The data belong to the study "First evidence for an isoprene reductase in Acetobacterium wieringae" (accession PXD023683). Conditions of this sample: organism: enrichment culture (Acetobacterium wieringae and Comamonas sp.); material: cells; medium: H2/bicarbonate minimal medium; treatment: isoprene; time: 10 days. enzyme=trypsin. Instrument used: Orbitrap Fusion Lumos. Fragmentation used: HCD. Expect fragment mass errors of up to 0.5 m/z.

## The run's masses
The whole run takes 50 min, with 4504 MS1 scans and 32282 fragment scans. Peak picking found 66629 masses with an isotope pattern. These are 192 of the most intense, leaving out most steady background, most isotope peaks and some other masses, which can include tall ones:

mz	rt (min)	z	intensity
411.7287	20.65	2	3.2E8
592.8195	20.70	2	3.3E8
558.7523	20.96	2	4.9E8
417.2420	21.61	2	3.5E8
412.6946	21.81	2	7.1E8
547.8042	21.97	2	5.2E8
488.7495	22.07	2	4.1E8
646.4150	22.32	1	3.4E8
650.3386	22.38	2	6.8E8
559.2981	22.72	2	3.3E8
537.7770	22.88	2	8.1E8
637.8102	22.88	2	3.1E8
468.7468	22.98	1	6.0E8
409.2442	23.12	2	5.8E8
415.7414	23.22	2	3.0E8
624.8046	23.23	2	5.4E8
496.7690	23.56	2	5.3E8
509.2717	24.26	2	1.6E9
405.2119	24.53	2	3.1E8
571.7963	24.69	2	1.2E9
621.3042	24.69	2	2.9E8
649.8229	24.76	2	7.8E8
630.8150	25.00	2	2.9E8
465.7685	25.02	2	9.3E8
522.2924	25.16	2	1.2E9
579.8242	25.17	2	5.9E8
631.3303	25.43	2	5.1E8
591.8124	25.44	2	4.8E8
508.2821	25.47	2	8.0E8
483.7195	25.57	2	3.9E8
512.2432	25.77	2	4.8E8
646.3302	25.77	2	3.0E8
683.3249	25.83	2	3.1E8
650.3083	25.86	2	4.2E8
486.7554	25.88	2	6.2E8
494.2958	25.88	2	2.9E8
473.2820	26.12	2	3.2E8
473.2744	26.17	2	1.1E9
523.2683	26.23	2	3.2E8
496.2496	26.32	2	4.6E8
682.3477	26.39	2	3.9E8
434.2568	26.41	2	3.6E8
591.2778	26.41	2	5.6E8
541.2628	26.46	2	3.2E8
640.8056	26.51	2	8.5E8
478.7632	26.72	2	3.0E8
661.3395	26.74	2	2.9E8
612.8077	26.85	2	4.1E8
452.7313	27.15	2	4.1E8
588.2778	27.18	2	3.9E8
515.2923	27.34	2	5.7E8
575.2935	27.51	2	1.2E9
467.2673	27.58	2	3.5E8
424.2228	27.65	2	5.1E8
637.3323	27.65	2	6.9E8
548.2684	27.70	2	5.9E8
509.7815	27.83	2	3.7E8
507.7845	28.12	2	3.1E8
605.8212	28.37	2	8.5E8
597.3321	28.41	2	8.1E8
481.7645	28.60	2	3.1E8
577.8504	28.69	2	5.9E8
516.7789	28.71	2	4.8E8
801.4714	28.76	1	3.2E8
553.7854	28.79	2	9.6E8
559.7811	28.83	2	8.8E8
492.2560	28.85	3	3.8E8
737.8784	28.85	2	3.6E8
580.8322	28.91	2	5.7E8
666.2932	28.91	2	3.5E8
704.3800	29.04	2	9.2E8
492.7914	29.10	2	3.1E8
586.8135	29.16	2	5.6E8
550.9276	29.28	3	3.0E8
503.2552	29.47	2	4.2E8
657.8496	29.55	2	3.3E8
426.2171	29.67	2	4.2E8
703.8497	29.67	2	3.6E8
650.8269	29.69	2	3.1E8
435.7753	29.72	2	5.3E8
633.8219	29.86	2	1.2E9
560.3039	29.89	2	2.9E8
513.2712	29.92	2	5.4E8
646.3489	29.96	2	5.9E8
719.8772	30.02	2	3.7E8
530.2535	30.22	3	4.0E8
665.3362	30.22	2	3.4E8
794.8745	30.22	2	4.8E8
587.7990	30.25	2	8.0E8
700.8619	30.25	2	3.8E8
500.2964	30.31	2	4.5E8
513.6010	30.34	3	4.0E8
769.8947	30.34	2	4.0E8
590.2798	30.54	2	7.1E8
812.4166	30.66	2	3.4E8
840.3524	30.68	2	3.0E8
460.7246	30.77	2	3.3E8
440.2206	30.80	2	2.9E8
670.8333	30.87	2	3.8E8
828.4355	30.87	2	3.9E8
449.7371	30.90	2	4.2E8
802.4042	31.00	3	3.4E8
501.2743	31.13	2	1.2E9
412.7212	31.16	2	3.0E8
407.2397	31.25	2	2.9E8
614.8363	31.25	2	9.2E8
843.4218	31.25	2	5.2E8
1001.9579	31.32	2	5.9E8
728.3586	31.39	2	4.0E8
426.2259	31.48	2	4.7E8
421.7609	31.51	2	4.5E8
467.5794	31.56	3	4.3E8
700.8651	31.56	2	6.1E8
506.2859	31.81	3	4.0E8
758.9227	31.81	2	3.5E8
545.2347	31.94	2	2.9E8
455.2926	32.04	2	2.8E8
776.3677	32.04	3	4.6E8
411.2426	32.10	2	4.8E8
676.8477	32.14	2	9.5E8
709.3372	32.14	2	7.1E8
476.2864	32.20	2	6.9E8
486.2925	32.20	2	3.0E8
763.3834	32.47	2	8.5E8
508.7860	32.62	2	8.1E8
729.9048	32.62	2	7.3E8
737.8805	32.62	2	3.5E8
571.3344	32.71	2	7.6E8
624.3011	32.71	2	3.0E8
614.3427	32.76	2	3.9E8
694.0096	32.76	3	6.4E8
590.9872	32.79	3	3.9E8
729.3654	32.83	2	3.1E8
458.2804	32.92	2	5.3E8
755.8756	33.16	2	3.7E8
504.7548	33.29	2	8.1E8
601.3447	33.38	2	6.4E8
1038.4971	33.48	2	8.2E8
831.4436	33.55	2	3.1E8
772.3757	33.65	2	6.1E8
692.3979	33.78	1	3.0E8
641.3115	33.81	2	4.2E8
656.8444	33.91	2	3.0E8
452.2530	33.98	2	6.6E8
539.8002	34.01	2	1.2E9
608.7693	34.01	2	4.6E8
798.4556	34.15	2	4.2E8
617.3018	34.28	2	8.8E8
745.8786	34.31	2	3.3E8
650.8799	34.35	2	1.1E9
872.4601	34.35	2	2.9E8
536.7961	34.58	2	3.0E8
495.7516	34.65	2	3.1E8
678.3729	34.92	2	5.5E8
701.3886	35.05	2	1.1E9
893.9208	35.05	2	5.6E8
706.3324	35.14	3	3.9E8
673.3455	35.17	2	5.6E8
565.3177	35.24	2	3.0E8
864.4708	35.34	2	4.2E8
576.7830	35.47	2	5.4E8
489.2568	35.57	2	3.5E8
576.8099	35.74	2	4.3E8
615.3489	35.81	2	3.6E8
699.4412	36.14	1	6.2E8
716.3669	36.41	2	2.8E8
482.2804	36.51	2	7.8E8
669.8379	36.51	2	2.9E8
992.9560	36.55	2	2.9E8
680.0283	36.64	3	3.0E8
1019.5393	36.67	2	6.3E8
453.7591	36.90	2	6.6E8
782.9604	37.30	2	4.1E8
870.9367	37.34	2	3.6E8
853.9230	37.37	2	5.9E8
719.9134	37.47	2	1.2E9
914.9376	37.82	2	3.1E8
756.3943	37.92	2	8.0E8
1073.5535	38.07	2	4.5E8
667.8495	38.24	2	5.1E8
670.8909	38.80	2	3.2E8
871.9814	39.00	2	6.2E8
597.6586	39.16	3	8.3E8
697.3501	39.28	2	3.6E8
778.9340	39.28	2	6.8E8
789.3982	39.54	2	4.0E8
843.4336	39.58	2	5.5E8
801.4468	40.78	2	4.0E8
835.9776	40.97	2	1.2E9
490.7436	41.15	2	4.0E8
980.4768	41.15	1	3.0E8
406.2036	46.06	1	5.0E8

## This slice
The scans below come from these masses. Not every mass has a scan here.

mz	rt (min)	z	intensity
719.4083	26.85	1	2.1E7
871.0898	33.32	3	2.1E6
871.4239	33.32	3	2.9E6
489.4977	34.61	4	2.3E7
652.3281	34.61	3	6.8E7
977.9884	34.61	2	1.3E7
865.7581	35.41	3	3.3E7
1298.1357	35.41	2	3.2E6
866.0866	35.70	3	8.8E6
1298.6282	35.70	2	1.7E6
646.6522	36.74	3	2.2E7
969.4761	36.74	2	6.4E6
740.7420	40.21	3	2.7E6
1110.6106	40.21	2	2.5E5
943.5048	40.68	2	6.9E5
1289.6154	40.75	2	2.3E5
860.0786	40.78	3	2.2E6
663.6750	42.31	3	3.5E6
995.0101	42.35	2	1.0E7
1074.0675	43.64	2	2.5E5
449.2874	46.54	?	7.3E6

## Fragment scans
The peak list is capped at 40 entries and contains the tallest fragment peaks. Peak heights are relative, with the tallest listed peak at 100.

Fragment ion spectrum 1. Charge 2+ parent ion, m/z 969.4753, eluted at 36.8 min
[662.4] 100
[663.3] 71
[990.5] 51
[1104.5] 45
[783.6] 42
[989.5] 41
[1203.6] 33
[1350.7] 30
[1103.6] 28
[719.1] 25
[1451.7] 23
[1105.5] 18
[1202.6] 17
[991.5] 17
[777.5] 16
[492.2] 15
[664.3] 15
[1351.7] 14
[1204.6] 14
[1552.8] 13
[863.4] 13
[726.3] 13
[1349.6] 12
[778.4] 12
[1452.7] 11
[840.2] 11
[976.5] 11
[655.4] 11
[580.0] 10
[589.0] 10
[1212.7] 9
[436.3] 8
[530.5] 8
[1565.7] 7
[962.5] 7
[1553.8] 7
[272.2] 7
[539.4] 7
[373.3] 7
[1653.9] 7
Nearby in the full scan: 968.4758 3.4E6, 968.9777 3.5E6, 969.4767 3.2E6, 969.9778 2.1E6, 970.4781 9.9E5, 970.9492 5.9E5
What each peak is: 373.3 [y3 +LIK], 962.5 [y8], 1212.7 [y10 +HI], 492.2 [b4], 655.4 [b5 +Y], 726.3 [b6 +A], 863.4 [b7 +H], 976.5 [b8 +I], 539.4 [b9^2+ +T], 589.0 [b10^2+ +V], 719.1 [b12^2+ +ME], 1565.7 [b13 +E], 783.6 [b13^2+], 840.2 [b14^2+ +L]
Leading candidate: [Gln->pyro-Glu]-QQHDYAHITVMEELIK 99%

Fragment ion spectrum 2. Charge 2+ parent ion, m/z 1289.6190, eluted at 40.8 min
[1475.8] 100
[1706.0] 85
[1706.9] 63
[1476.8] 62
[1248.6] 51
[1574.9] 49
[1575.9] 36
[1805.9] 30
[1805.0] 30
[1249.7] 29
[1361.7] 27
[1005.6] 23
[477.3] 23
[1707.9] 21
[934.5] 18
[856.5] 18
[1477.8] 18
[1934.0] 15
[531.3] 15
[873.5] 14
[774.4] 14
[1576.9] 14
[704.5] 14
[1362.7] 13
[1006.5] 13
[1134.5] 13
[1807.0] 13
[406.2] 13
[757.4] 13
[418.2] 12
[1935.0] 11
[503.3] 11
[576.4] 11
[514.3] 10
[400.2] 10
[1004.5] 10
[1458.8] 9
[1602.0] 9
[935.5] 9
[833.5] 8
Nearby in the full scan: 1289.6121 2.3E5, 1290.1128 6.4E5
What each peak is: 406.2 [y4], 477.3 [y5 +A], 576.4 [y6 +V], 704.5 [y7 +Q], 833.5 [y8 +E], 934.5 [y9 +T], 1005.6 [y10 +A], 1134.5 [y11 +E], 1248.6 [y12 +N], 1361.7 [y13 +I], 1475.8 [y14 +N], 1574.9 [y15 +V], 1706.0 [y16 +M], 1805.0 [y17 +V], 1934.0 [y18 +E], 418.2 [b4], 531.3 [b5 +I], 774.4 [b7 +NE], 873.5 [b8 +V], 1004.5 [b9 +M], 1458.8 [y14-NH3], 400.2 [b4-H2O], 514.3 [b5-NH3], 757.4 [b7-NH3], 856.5 [b8-NH3], 503.3 [a5], 935.5 [y9 iso1], 1006.5 [y10 iso1], 1249.7 [y12 iso1], 1362.7 [y13 iso1], 1476.8 [y14 iso1], 1575.9 [y15 iso1], 1706.9 [y16 iso1], 1805.9 [y17 iso1], 1935.0 [y18 iso1]
Leading candidate: MATNINEVMVNINEATEQVASGSR 99%

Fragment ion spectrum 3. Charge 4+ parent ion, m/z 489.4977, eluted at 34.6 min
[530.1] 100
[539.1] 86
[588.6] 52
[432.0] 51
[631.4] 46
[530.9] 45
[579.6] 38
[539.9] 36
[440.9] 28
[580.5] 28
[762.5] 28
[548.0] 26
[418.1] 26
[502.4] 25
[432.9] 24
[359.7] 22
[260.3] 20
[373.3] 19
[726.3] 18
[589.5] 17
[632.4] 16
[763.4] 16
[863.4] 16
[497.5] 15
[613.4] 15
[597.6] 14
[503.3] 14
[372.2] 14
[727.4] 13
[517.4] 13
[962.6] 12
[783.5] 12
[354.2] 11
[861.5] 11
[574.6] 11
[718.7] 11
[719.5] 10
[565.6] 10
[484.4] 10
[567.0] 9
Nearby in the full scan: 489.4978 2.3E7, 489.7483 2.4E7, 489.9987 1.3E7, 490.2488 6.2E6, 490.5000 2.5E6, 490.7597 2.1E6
Compared with scan 1, the neutral mass is about 17.03 Da heavier. The peaks in common include that scan's y3 and y8. Shifted by that mass, divided by the ion's charge: scan 1's b9^2+ to 548.0, b10^2+ to 597.6.
What each peak is: 260.3 [y2 +IK], 373.3 [y3 +L], 502.4 [y4 +E], 631.4 [y5 +E], 762.5 [y6 +M], 861.5 [y7 +V], 962.6 [y8 +T], 372.2 [b6^2+], 440.9 [b7^2+ +H], 497.5 [b8^2+ +I], 548.0 [b9^2+ +T], 597.6 [b10^2+ +V], 484.4 [y4-H2O], 613.4 [y5-H2O], 726.3 [b6-NH3], 863.4 [b7-NH3], 588.6 [b10-H2O^2+], 632.4 [y5 iso1], 763.4 [y6 iso1]
Leading candidate: QQHDYAHITVMEELIK 99%

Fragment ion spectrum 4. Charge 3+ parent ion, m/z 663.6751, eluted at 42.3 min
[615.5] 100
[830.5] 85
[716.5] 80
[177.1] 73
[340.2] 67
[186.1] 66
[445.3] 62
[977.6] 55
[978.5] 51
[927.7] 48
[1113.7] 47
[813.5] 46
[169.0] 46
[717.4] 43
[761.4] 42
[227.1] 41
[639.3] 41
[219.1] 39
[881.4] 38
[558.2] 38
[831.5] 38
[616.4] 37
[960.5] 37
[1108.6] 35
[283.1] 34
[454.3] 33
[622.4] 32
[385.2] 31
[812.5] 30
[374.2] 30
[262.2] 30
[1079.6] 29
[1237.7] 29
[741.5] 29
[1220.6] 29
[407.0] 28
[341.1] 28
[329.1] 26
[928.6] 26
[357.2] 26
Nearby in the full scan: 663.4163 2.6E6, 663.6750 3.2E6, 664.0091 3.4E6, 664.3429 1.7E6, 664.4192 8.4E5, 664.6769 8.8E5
What each peak is: 374.2 [y3 +NLK], 445.3 [y4 +A], 615.5 [y6 +GL], 716.5 [y7 +T], 830.5 [y8 +N], 977.6 [y9 +F], 1108.6 [y10 +M], 1237.7 [y11 +E], 186.1 [b2 +GQ], 639.3 [b6], 881.4 [b8 +IE], 357.2 [y3-NH3], 1220.6 [y11-NH3], 283.1 [b3-NH3], 616.4 [y6 iso1], 717.4 [y7 iso1], 831.5 [y8 iso1]
Leading candidate: GQNPELIEMFNTGLANLK 99%

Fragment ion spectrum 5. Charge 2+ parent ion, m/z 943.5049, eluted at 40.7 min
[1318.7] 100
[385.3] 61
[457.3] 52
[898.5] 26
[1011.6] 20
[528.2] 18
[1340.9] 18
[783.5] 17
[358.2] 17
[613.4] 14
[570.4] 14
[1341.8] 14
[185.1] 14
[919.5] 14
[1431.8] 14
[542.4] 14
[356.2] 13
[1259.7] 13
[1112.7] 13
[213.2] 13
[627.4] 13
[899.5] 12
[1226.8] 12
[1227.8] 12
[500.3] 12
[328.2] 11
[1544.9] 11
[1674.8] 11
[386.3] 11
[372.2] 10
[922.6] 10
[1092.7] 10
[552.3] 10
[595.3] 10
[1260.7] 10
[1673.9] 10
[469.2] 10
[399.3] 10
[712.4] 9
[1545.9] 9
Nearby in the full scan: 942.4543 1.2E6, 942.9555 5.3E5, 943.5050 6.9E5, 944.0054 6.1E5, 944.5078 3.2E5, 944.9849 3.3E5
What each peak is: 385.3 [y3 +PIR], 500.3 [y4 +D], 613.4 [y5 +I], 712.4 [y6 +V], 783.5 [y7 +A], 898.5 [y8 +D], 1011.6 [y9 +L], 1112.7 [y10 +T], 1226.8 [y11 +N], 1340.9 [y12 +N], 1544.9 [y14 +GF], 1673.9 [y15 +E], 213.2 [b2 +VI], 399.3 [b4 +EG], 595.3 [y5-H2O], 528.2 [b5-H2O], 185.1 [a2], 386.3 [y3 iso1], 899.5 [y8 iso1], 1341.8 [y12 iso1], 1545.9 [y14 iso1], 1674.8 [y15 iso1]
Leading candidate: VIEGFNNTLDAVIDPIR 99%

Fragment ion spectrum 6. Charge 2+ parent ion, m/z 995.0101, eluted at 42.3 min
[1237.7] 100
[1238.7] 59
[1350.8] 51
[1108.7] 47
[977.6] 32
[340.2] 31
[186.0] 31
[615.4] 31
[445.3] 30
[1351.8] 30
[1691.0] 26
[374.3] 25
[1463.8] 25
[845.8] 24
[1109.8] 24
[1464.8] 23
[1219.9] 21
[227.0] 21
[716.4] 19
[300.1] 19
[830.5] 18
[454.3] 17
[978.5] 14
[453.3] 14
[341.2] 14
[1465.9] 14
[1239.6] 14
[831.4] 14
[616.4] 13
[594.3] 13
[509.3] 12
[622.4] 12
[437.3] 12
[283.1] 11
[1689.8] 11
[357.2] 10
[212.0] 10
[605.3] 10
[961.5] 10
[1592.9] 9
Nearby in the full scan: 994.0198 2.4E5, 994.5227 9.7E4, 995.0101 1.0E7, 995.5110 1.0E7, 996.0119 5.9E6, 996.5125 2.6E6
Same neutral mass as scan 4, in a different charge state and at about the same time. The peaks in common include that scan's y3, y4, y6, y7, y8, y9, y10 and y11.
What each peak is: 374.3 [y3 +NLK], 445.3 [y4 +A], 615.4 [y6 +GL], 716.4 [y7 +T], 830.5 [y8 +N], 977.6 [y9 +F], 1108.7 [y10 +M], 1237.7 [y11 +E], 1350.8 [y12 +I], 1463.8 [y13 +L], 1592.9 [y14 +E], 1689.8 [y15 +P], 845.8 [y15^2+], 186.0 [b2 +GQ], 300.1 [b3 +N], 357.2 [y3-NH3], 283.1 [b3-NH3], 509.3 [b5-NH3], 622.4 [b6-NH3], 616.4 [y6 iso1], 978.5 [y9 iso1], 1109.8 [y10 iso1], 1238.7 [y11 iso1], 1351.8 [y12 iso1], 1464.8 [y13 iso1]
Leading candidate: GQNPELIEMFNTGLANLK 99%

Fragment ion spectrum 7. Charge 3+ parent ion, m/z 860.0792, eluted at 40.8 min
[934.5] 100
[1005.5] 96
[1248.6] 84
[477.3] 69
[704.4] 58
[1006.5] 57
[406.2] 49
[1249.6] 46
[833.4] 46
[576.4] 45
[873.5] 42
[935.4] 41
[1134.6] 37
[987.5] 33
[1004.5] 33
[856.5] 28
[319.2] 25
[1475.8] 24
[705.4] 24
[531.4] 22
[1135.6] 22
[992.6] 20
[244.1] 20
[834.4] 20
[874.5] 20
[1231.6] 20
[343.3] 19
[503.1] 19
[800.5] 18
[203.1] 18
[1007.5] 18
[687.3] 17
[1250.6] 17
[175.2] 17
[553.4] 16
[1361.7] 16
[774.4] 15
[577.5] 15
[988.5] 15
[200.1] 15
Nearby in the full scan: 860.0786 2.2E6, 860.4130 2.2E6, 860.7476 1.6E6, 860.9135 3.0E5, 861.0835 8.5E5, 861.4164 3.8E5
Same neutral mass as scan 2, at another charge and at about the same time. Recurring here: that scan's y7, y8, y9, y10, y11, y12, y13 and y14.
What each peak is: 175.2 [y1 +R], 319.2 [y3 +GS], 406.2 [y4 +S], 477.3 [y5 +A], 576.4 [y6 +V], 704.4 [y7 +Q], 833.4 [y8 +E], 934.5 [y9 +T], 1005.5 [y10 +A], 1134.6 [y11 +E], 1248.6 [y12 +N], 1361.7 [y13 +I], 1475.8 [y14 +N], 203.1 [b2 +MA], 531.4 [b5 +TNI], 774.4 [b7 +NE], 1004.5 [b9 +VM], 244.1 [y2-H2O], 687.3 [y7-NH3], 1231.6 [y12-NH3], 856.5 [b8-NH3], 873.5 [b8 or b16^2+], 987.5 [b9-NH3 or y10-H2O], 577.5 [y6 iso1], 705.4 [y7 iso1], 834.4 [y8 iso1], 935.4 [y9 iso1], 1006.5 [y10 iso1], 1135.6 [y11 iso1], 1249.6 [y12 iso1]
Leading candidate: MATNINEVMVNINEATEQVASGSR 99%

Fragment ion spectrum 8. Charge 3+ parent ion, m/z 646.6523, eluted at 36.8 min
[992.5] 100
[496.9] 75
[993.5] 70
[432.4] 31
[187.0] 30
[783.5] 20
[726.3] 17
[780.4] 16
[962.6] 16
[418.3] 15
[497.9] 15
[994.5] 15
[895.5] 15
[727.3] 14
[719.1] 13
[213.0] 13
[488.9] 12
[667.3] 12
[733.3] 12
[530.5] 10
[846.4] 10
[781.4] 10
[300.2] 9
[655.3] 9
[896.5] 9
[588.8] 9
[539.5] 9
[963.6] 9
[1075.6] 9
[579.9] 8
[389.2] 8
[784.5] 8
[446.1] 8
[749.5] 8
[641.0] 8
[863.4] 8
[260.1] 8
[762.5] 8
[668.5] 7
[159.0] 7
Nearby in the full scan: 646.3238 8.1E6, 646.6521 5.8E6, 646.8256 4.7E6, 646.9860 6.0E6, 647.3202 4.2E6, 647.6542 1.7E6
The same neutral mass as scan 1, in a different charge state and at about the same time. The peaks in common include that scan's b5, b6, b7, b9^2+, b10^2+, b12^2+, b13^2+ and y8.
What each peak is: 260.1 [y2 +IK], 187.0 [y3^2+ +L], 762.5 [y6 +MEE], 962.6 [y8 +TV], 1075.6 [y9 +I], 655.3 [b5], 726.3 [b6 +A], 863.4 [b7 +H], 432.4 [b7^2+], 488.9 [b8^2+ +I], 539.5 [b9^2+ +T], 588.8 [b10^2+ +V], 719.1 [b12^2+ +ME], 783.5 [b13^2+ +E], 846.4 [b7-NH3], 530.5 [b9-H2O^2+], 579.9 [b10-H2O^2+], 641.0 [parent-H2O^3+], 963.6 [y8 iso1]
Leading candidate: [Gln->pyro-Glu]-QQHDYAHITVMEELIK 99%

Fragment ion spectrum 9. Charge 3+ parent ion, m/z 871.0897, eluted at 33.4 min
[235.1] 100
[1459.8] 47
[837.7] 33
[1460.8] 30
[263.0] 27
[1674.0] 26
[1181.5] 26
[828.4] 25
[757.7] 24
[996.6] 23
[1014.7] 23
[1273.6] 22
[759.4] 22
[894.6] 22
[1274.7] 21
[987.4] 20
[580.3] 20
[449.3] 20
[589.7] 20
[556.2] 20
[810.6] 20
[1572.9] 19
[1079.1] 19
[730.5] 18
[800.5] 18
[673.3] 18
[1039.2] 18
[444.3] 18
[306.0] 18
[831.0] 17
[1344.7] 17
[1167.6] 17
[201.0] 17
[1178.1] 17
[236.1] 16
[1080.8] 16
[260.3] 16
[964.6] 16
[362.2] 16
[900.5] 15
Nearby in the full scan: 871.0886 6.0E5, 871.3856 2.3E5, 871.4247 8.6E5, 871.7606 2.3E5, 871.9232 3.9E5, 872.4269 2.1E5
What each peak is: 260.3 [y2 +IK], 444.3 [y4 +AI], 580.3 [y11^2+], 1273.6 [y12 +N], 1344.7 [y13 +A], 673.3 [y13^2+], 1459.8 [y14 +D], 730.5 [y14^2+], 1572.9 [y15 +I], 1674.0 [y16 +T], 837.7 [y16^2+], 263.0 [b2 +DF], 449.3 [b4 +EG], 556.2 [y5-NH3], 828.4 [y16-H2O^2+], 1167.6 [b23-H2O^2+], 235.1 [a2], 1274.7 [y12 iso1], 1460.8 [y14 iso1]
Leading candidate: DFEGATGM[Oxidation]ITIDANGDATKNEAIIK 90%

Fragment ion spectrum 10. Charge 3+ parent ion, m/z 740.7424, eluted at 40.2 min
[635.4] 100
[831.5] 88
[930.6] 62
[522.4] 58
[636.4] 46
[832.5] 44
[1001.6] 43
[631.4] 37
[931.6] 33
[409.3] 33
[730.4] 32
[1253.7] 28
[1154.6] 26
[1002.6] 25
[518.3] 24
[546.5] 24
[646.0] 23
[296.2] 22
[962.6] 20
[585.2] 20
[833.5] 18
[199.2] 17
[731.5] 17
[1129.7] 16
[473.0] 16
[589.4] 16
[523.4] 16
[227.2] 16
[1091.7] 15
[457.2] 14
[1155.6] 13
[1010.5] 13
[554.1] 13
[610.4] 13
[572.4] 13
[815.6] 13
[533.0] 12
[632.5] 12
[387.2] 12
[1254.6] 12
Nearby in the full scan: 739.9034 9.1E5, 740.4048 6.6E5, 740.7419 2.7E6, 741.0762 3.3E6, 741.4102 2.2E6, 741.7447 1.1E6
What each peak is: 518.3 [y4], 631.4 [y5 +I], 730.4 [y6 +V], 831.5 [y7 +T], 930.6 [y8 +V], 1001.6 [y9 +A], 1129.7 [y10 +Q], 296.2 [b3 +ASH], 409.3 [b4 +I], 522.4 [b5 +L], 635.4 [b6 +L], 962.6 [b9 +PTE], 1091.7 [b10 +E], 546.5 [b10^2+], 610.4 [b11^2+ +Q], 646.0 [b12^2+ +A], 815.6 [b8-H2O], 523.4 [b5 iso1], 632.5 [y5 iso1], 636.4 [b6 iso1], 731.5 [y6 iso1], 832.5 [y7 iso1], 931.6 [y8 iso1], 1002.6 [y9 iso1]
Leading candidate: ASHILLPTEEQAVTVIEEIK 99%

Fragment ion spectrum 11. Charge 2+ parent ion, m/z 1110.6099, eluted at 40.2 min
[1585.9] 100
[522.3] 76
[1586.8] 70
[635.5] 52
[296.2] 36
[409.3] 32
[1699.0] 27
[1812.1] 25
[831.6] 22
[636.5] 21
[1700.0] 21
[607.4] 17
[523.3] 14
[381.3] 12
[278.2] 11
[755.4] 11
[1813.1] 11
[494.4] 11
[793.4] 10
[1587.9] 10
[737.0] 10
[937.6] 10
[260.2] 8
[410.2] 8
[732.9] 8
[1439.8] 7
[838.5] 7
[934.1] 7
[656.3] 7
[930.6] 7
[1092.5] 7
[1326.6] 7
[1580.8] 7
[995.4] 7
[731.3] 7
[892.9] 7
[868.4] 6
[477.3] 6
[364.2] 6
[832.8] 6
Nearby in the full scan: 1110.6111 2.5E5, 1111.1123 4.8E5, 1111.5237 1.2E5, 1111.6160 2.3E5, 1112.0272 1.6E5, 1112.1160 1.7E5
Same neutral mass as scan 10, in a different charge state and at about the same time. Shared peaks include scan 10's b3, b4, b5, b6, y7 and y8.
What each peak is: 260.2 [y2 +IK], 831.6 [y7], 930.6 [y8 +V], 1585.9 [y14], 793.4 [y14^2+], 1699.0 [y15 +L], 1812.1 [y16 +L], 296.2 [b3 +ASH], 409.3 [b4 +I], 522.3 [b5 +L], 635.5 [b6 +L], 278.2 [b3-H2O], 381.3 [a4], 494.4 [a5], 607.4 [a6], 410.2 [b4 iso1], 523.3 [b5 iso1], 636.5 [b6 iso1], 1586.8 [y14 iso1], 1700.0 [y15 iso1], 1813.1 [y16 iso1]
Leading candidate: ASHILLPTEEQAVTVIEEIK 90%

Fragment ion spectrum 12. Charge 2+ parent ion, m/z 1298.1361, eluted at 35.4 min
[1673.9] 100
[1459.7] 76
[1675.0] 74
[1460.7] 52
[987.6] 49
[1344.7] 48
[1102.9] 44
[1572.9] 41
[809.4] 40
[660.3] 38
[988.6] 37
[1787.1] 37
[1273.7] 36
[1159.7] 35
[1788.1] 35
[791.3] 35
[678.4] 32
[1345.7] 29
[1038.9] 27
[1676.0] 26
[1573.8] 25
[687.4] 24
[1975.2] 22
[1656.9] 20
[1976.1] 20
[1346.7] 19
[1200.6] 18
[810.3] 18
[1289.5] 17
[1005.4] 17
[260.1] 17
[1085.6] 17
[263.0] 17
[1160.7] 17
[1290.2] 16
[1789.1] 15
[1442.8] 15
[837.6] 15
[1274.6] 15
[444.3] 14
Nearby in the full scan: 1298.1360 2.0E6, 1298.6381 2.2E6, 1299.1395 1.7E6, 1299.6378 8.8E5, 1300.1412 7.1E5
Against scan 9, the neutral mass is about 15.99 Da lighter. Recurring here: that scan's y2, y4, y12, y13, y14, y15, y16 and y16^2+.
What each peak is: 260.1 [y2 +IK], 444.3 [y4 +AI], 687.4 [y6 +NE], 987.6 [y9 +ATK], 1159.7 [y11 +GD], 1273.7 [y12 +N], 1344.7 [y13 +A], 1459.7 [y14 +D], 1572.9 [y15 +I], 1673.9 [y16 +T], 837.6 [y16^2+], 1787.1 [y17 +I], 1975.2 [y19 +GM], 1038.9 [y20^2+ +T], 1102.9 [y22^2+ +GA], 263.0 [b2 +DF], 678.4 [b7], 809.4 [b8 +M], 1085.6 [y10-NH3], 1442.8 [y14-NH3], 1656.9 [y16-NH3], 660.3 [b7-H2O], 791.3 [b8-H2O], 1005.4 [b10-H2O], 810.3 [b8 iso1], 988.6 [y9 iso1], 1160.7 [y11 iso1], 1274.6 [y12 iso1], 1345.7 [y13 iso1], 1460.7 [y14 iso1], 1573.8 [y15 iso1], 1675.0 [y16 iso1], 1788.1 [y17 iso1], 1976.1 [y19 iso1]
Leading candidate: DFEGATGMITIDANGDATKNEAIIK 99%

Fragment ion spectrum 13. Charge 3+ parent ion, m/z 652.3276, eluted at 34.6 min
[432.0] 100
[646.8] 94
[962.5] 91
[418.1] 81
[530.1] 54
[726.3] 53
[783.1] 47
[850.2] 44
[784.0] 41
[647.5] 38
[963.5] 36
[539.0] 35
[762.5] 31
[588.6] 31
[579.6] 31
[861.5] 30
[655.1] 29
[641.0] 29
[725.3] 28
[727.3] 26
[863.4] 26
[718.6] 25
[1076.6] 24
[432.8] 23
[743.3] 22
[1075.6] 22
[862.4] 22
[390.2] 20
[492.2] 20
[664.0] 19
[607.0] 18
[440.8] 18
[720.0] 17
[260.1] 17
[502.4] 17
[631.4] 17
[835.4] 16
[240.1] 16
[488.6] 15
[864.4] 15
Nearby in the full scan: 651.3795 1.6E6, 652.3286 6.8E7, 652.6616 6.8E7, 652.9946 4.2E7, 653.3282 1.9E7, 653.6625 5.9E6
Same neutral mass as scan 3, in a different charge state and at about the same time. Recurring here: scan 3's b7^2+, y2, y4, y5, y6, y7 and y8.
What each peak is: 260.1 [y2 +IK], 502.4 [y4 +EL], 631.4 [y5 +E], 762.5 [y6 +M], 861.5 [y7 +V], 962.5 [y8 +T], 1075.6 [y9 +I], 607.0 [y10^2+ +H], 850.2 [y14^2+], 743.3 [b6], 440.8 [b7^2+ +H], 240.1 [b2-NH3], 492.2 [b4-NH3], 725.3 [b6-H2O], 726.3 [b6-NH3], 863.4 [b7-NH3], 718.6 [b12-H2O^2+], 783.1 [b13-H2O^2+], 864.4 [b7-NH3 iso1], 963.5 [y8 iso1]
Leading candidate: QQHDYAHITVMEELIK 99%

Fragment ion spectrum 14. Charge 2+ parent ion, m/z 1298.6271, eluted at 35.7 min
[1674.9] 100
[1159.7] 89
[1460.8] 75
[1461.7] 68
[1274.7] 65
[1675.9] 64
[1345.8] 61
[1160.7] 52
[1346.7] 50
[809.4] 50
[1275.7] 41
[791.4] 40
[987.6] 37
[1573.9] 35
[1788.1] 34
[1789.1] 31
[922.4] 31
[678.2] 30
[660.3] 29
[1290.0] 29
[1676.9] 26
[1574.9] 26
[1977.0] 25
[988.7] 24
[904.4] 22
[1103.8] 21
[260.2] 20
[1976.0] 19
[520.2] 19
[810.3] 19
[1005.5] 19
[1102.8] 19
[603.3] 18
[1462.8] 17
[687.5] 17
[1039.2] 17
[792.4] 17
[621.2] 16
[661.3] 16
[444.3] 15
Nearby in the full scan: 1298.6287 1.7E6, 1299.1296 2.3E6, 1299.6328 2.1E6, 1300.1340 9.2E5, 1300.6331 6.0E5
Against scan 12, the neutral mass is about 0.98 Da heavier. Shared peaks include that scan's b7, b8, y2, y4, y6, y9, y11 and y20^2+.
What each peak is: 260.2 [y2 +IK], 444.3 [y4 +AI], 687.5 [y6 +NE], 987.6 [y9 +ATK], 1102.8 [y10 +D], 1159.7 [y11 +G], 1274.7 [y12 +N[Deamidated]], 1345.8 [y13 +A], 1460.8 [y14 +D], 1573.9 [y15 +I], 1674.9 [y16 +T], 1788.1 [y17 +I], 1976.0 [y19 +GM], 1039.2 [y20^2+ +T], 520.2 [b5], 621.2 [b6 +T], 678.2 [b7 +G], 809.4 [b8 +M], 922.4 [b9 +I], 603.3 [b6-H2O], 660.3 [b7-H2O], 791.4 [b8-H2O], 904.4 [b9-H2O], 1005.5 [b10-H2O], 661.3 [b7-H2O iso1], 792.4 [b8-H2O iso1], 810.3 [b8 iso1], 1160.7 [y11 iso1], 1275.7 [y12 iso1], 1346.7 [y13 iso1], 1461.7 [y14 iso1], 1574.9 [y15 iso1], 1675.9 [y16 iso1], 1789.1 [y17 iso1], 1977.0 [y19 iso1]
Leading candidate: DFEGATGMITIDAN[Deamidated]GDATKNEAIIK 90%

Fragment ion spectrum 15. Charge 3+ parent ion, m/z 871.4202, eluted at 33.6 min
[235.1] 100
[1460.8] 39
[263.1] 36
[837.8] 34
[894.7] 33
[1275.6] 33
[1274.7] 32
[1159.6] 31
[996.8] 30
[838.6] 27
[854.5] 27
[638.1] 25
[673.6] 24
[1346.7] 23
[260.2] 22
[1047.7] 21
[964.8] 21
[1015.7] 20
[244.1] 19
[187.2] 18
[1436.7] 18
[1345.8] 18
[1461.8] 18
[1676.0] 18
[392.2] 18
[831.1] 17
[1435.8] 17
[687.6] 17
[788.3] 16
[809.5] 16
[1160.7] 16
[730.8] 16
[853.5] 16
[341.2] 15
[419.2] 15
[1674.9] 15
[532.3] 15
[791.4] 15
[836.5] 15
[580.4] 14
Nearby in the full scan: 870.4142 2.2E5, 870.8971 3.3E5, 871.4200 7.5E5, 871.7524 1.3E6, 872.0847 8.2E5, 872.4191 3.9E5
Against scan 9, this peptide measures about 0.99 Da heavier. The peaks in common include scan 9's b2, y2, y11^2+, y13^2+, y14^2+ and y16^2+.
What each peak is: 260.2 [y2 +IK], 187.2 [y3^2+ +I], 687.6 [y6 +NEA], 1159.6 [y11], 580.4 [y11^2+], 1274.7 [y12 +N[Deamidated]], 638.1 [y12^2+], 1345.8 [y13 +A], 673.6 [y13^2+], 1460.8 [y14 +D], 730.8 [y14^2+], 1674.9 [y16 +TI], 837.8 [y16^2+], 894.7 [y17^2+ +I], 996.8 [y19^2+ +GM[Oxidation]], 263.1 [b2 +DF], 392.2 [b3 +E], 235.1 [a2], 1160.7 [y11 iso1], 1461.8 [y14 iso1], 1676.0 [y16 iso1]
Leading candidate: DFEGATGM[Oxidation]ITIDAN[Deamidated]GDATKNEAIIK 98%

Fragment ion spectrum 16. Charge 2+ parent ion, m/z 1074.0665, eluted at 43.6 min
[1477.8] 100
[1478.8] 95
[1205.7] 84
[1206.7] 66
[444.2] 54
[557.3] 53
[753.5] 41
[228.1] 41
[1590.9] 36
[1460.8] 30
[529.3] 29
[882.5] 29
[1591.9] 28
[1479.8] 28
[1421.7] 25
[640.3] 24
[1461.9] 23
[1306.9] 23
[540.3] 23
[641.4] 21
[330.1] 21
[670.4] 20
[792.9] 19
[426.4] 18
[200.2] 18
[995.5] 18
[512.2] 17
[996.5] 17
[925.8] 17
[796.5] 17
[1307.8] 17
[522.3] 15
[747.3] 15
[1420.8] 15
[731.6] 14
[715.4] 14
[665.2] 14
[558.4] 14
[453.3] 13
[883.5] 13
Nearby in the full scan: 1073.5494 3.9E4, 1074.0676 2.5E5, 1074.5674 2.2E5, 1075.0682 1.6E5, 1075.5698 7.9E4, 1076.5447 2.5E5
What each peak is: 640.3 [y5], 753.5 [y6 +L], 882.5 [y7 +E], 995.5 [y8 +L], 1205.7 [y10 +PL], 1306.9 [y11 +T], 1420.8 [y12 +N], 1477.8 [y13 +G], 1590.9 [y14 +I], 228.1 [b2 +NL], 444.2 [b4 +TD], 557.3 [b5 +L], 670.4 [b6 +I], 1460.8 [y13-NH3], 426.4 [b4-H2O], 540.3 [b5-NH3], 200.2 [a2], 529.3 [a5], 558.4 [b5 iso1], 883.5 [y7 iso1], 1206.7 [y10 iso1], 1307.8 [y11 iso1], 1461.9 [y13-NH3 iso1], 1478.8 [y13 iso1], 1591.9 [y14 iso1]
Leading candidate: NLTDLIGNTPLLELSNYEK 99%

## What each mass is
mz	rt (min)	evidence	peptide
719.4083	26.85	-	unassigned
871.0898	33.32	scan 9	DFEGATGM[Oxidation]ITIDANGDATKNEAIIK
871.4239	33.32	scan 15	DFEGATGM[Oxidation]ITIDAN[Deamidated]GDATKNEAIIK
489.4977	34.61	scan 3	QQHDYAHITVMEELIK
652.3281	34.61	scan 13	QQHDYAHITVMEELIK
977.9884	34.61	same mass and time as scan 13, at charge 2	QQHDYAHITVMEELIK
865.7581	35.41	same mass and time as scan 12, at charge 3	DFEGATGMITIDANGDATKNEAIIK
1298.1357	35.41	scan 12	DFEGATGMITIDANGDATKNEAIIK
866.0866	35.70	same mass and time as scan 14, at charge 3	DFEGATGMITIDAN[Deamidated]GDATKNEAIIK
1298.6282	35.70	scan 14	DFEGATGMITIDAN[Deamidated]GDATKNEAIIK
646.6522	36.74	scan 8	[Gln->pyro-Glu]-QQHDYAHITVMEELIK
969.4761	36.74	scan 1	[Gln->pyro-Glu]-QQHDYAHITVMEELIK
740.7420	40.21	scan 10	ASHILLPTEEQAVTVIEEIK
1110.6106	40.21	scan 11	ASHILLPTEEQAVTVIEEIK
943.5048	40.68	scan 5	VIEGFNNTLDAVIDPIR
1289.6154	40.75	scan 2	MATNINEVMVNINEATEQVASGSR
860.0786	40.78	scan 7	MATNINEVMVNINEATEQVASGSR
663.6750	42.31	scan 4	GQNPELIEMFNTGLANLK
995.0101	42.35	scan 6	GQNPELIEMFNTGLANLK
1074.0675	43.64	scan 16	NLTDLIGNTPLLELSNYEK
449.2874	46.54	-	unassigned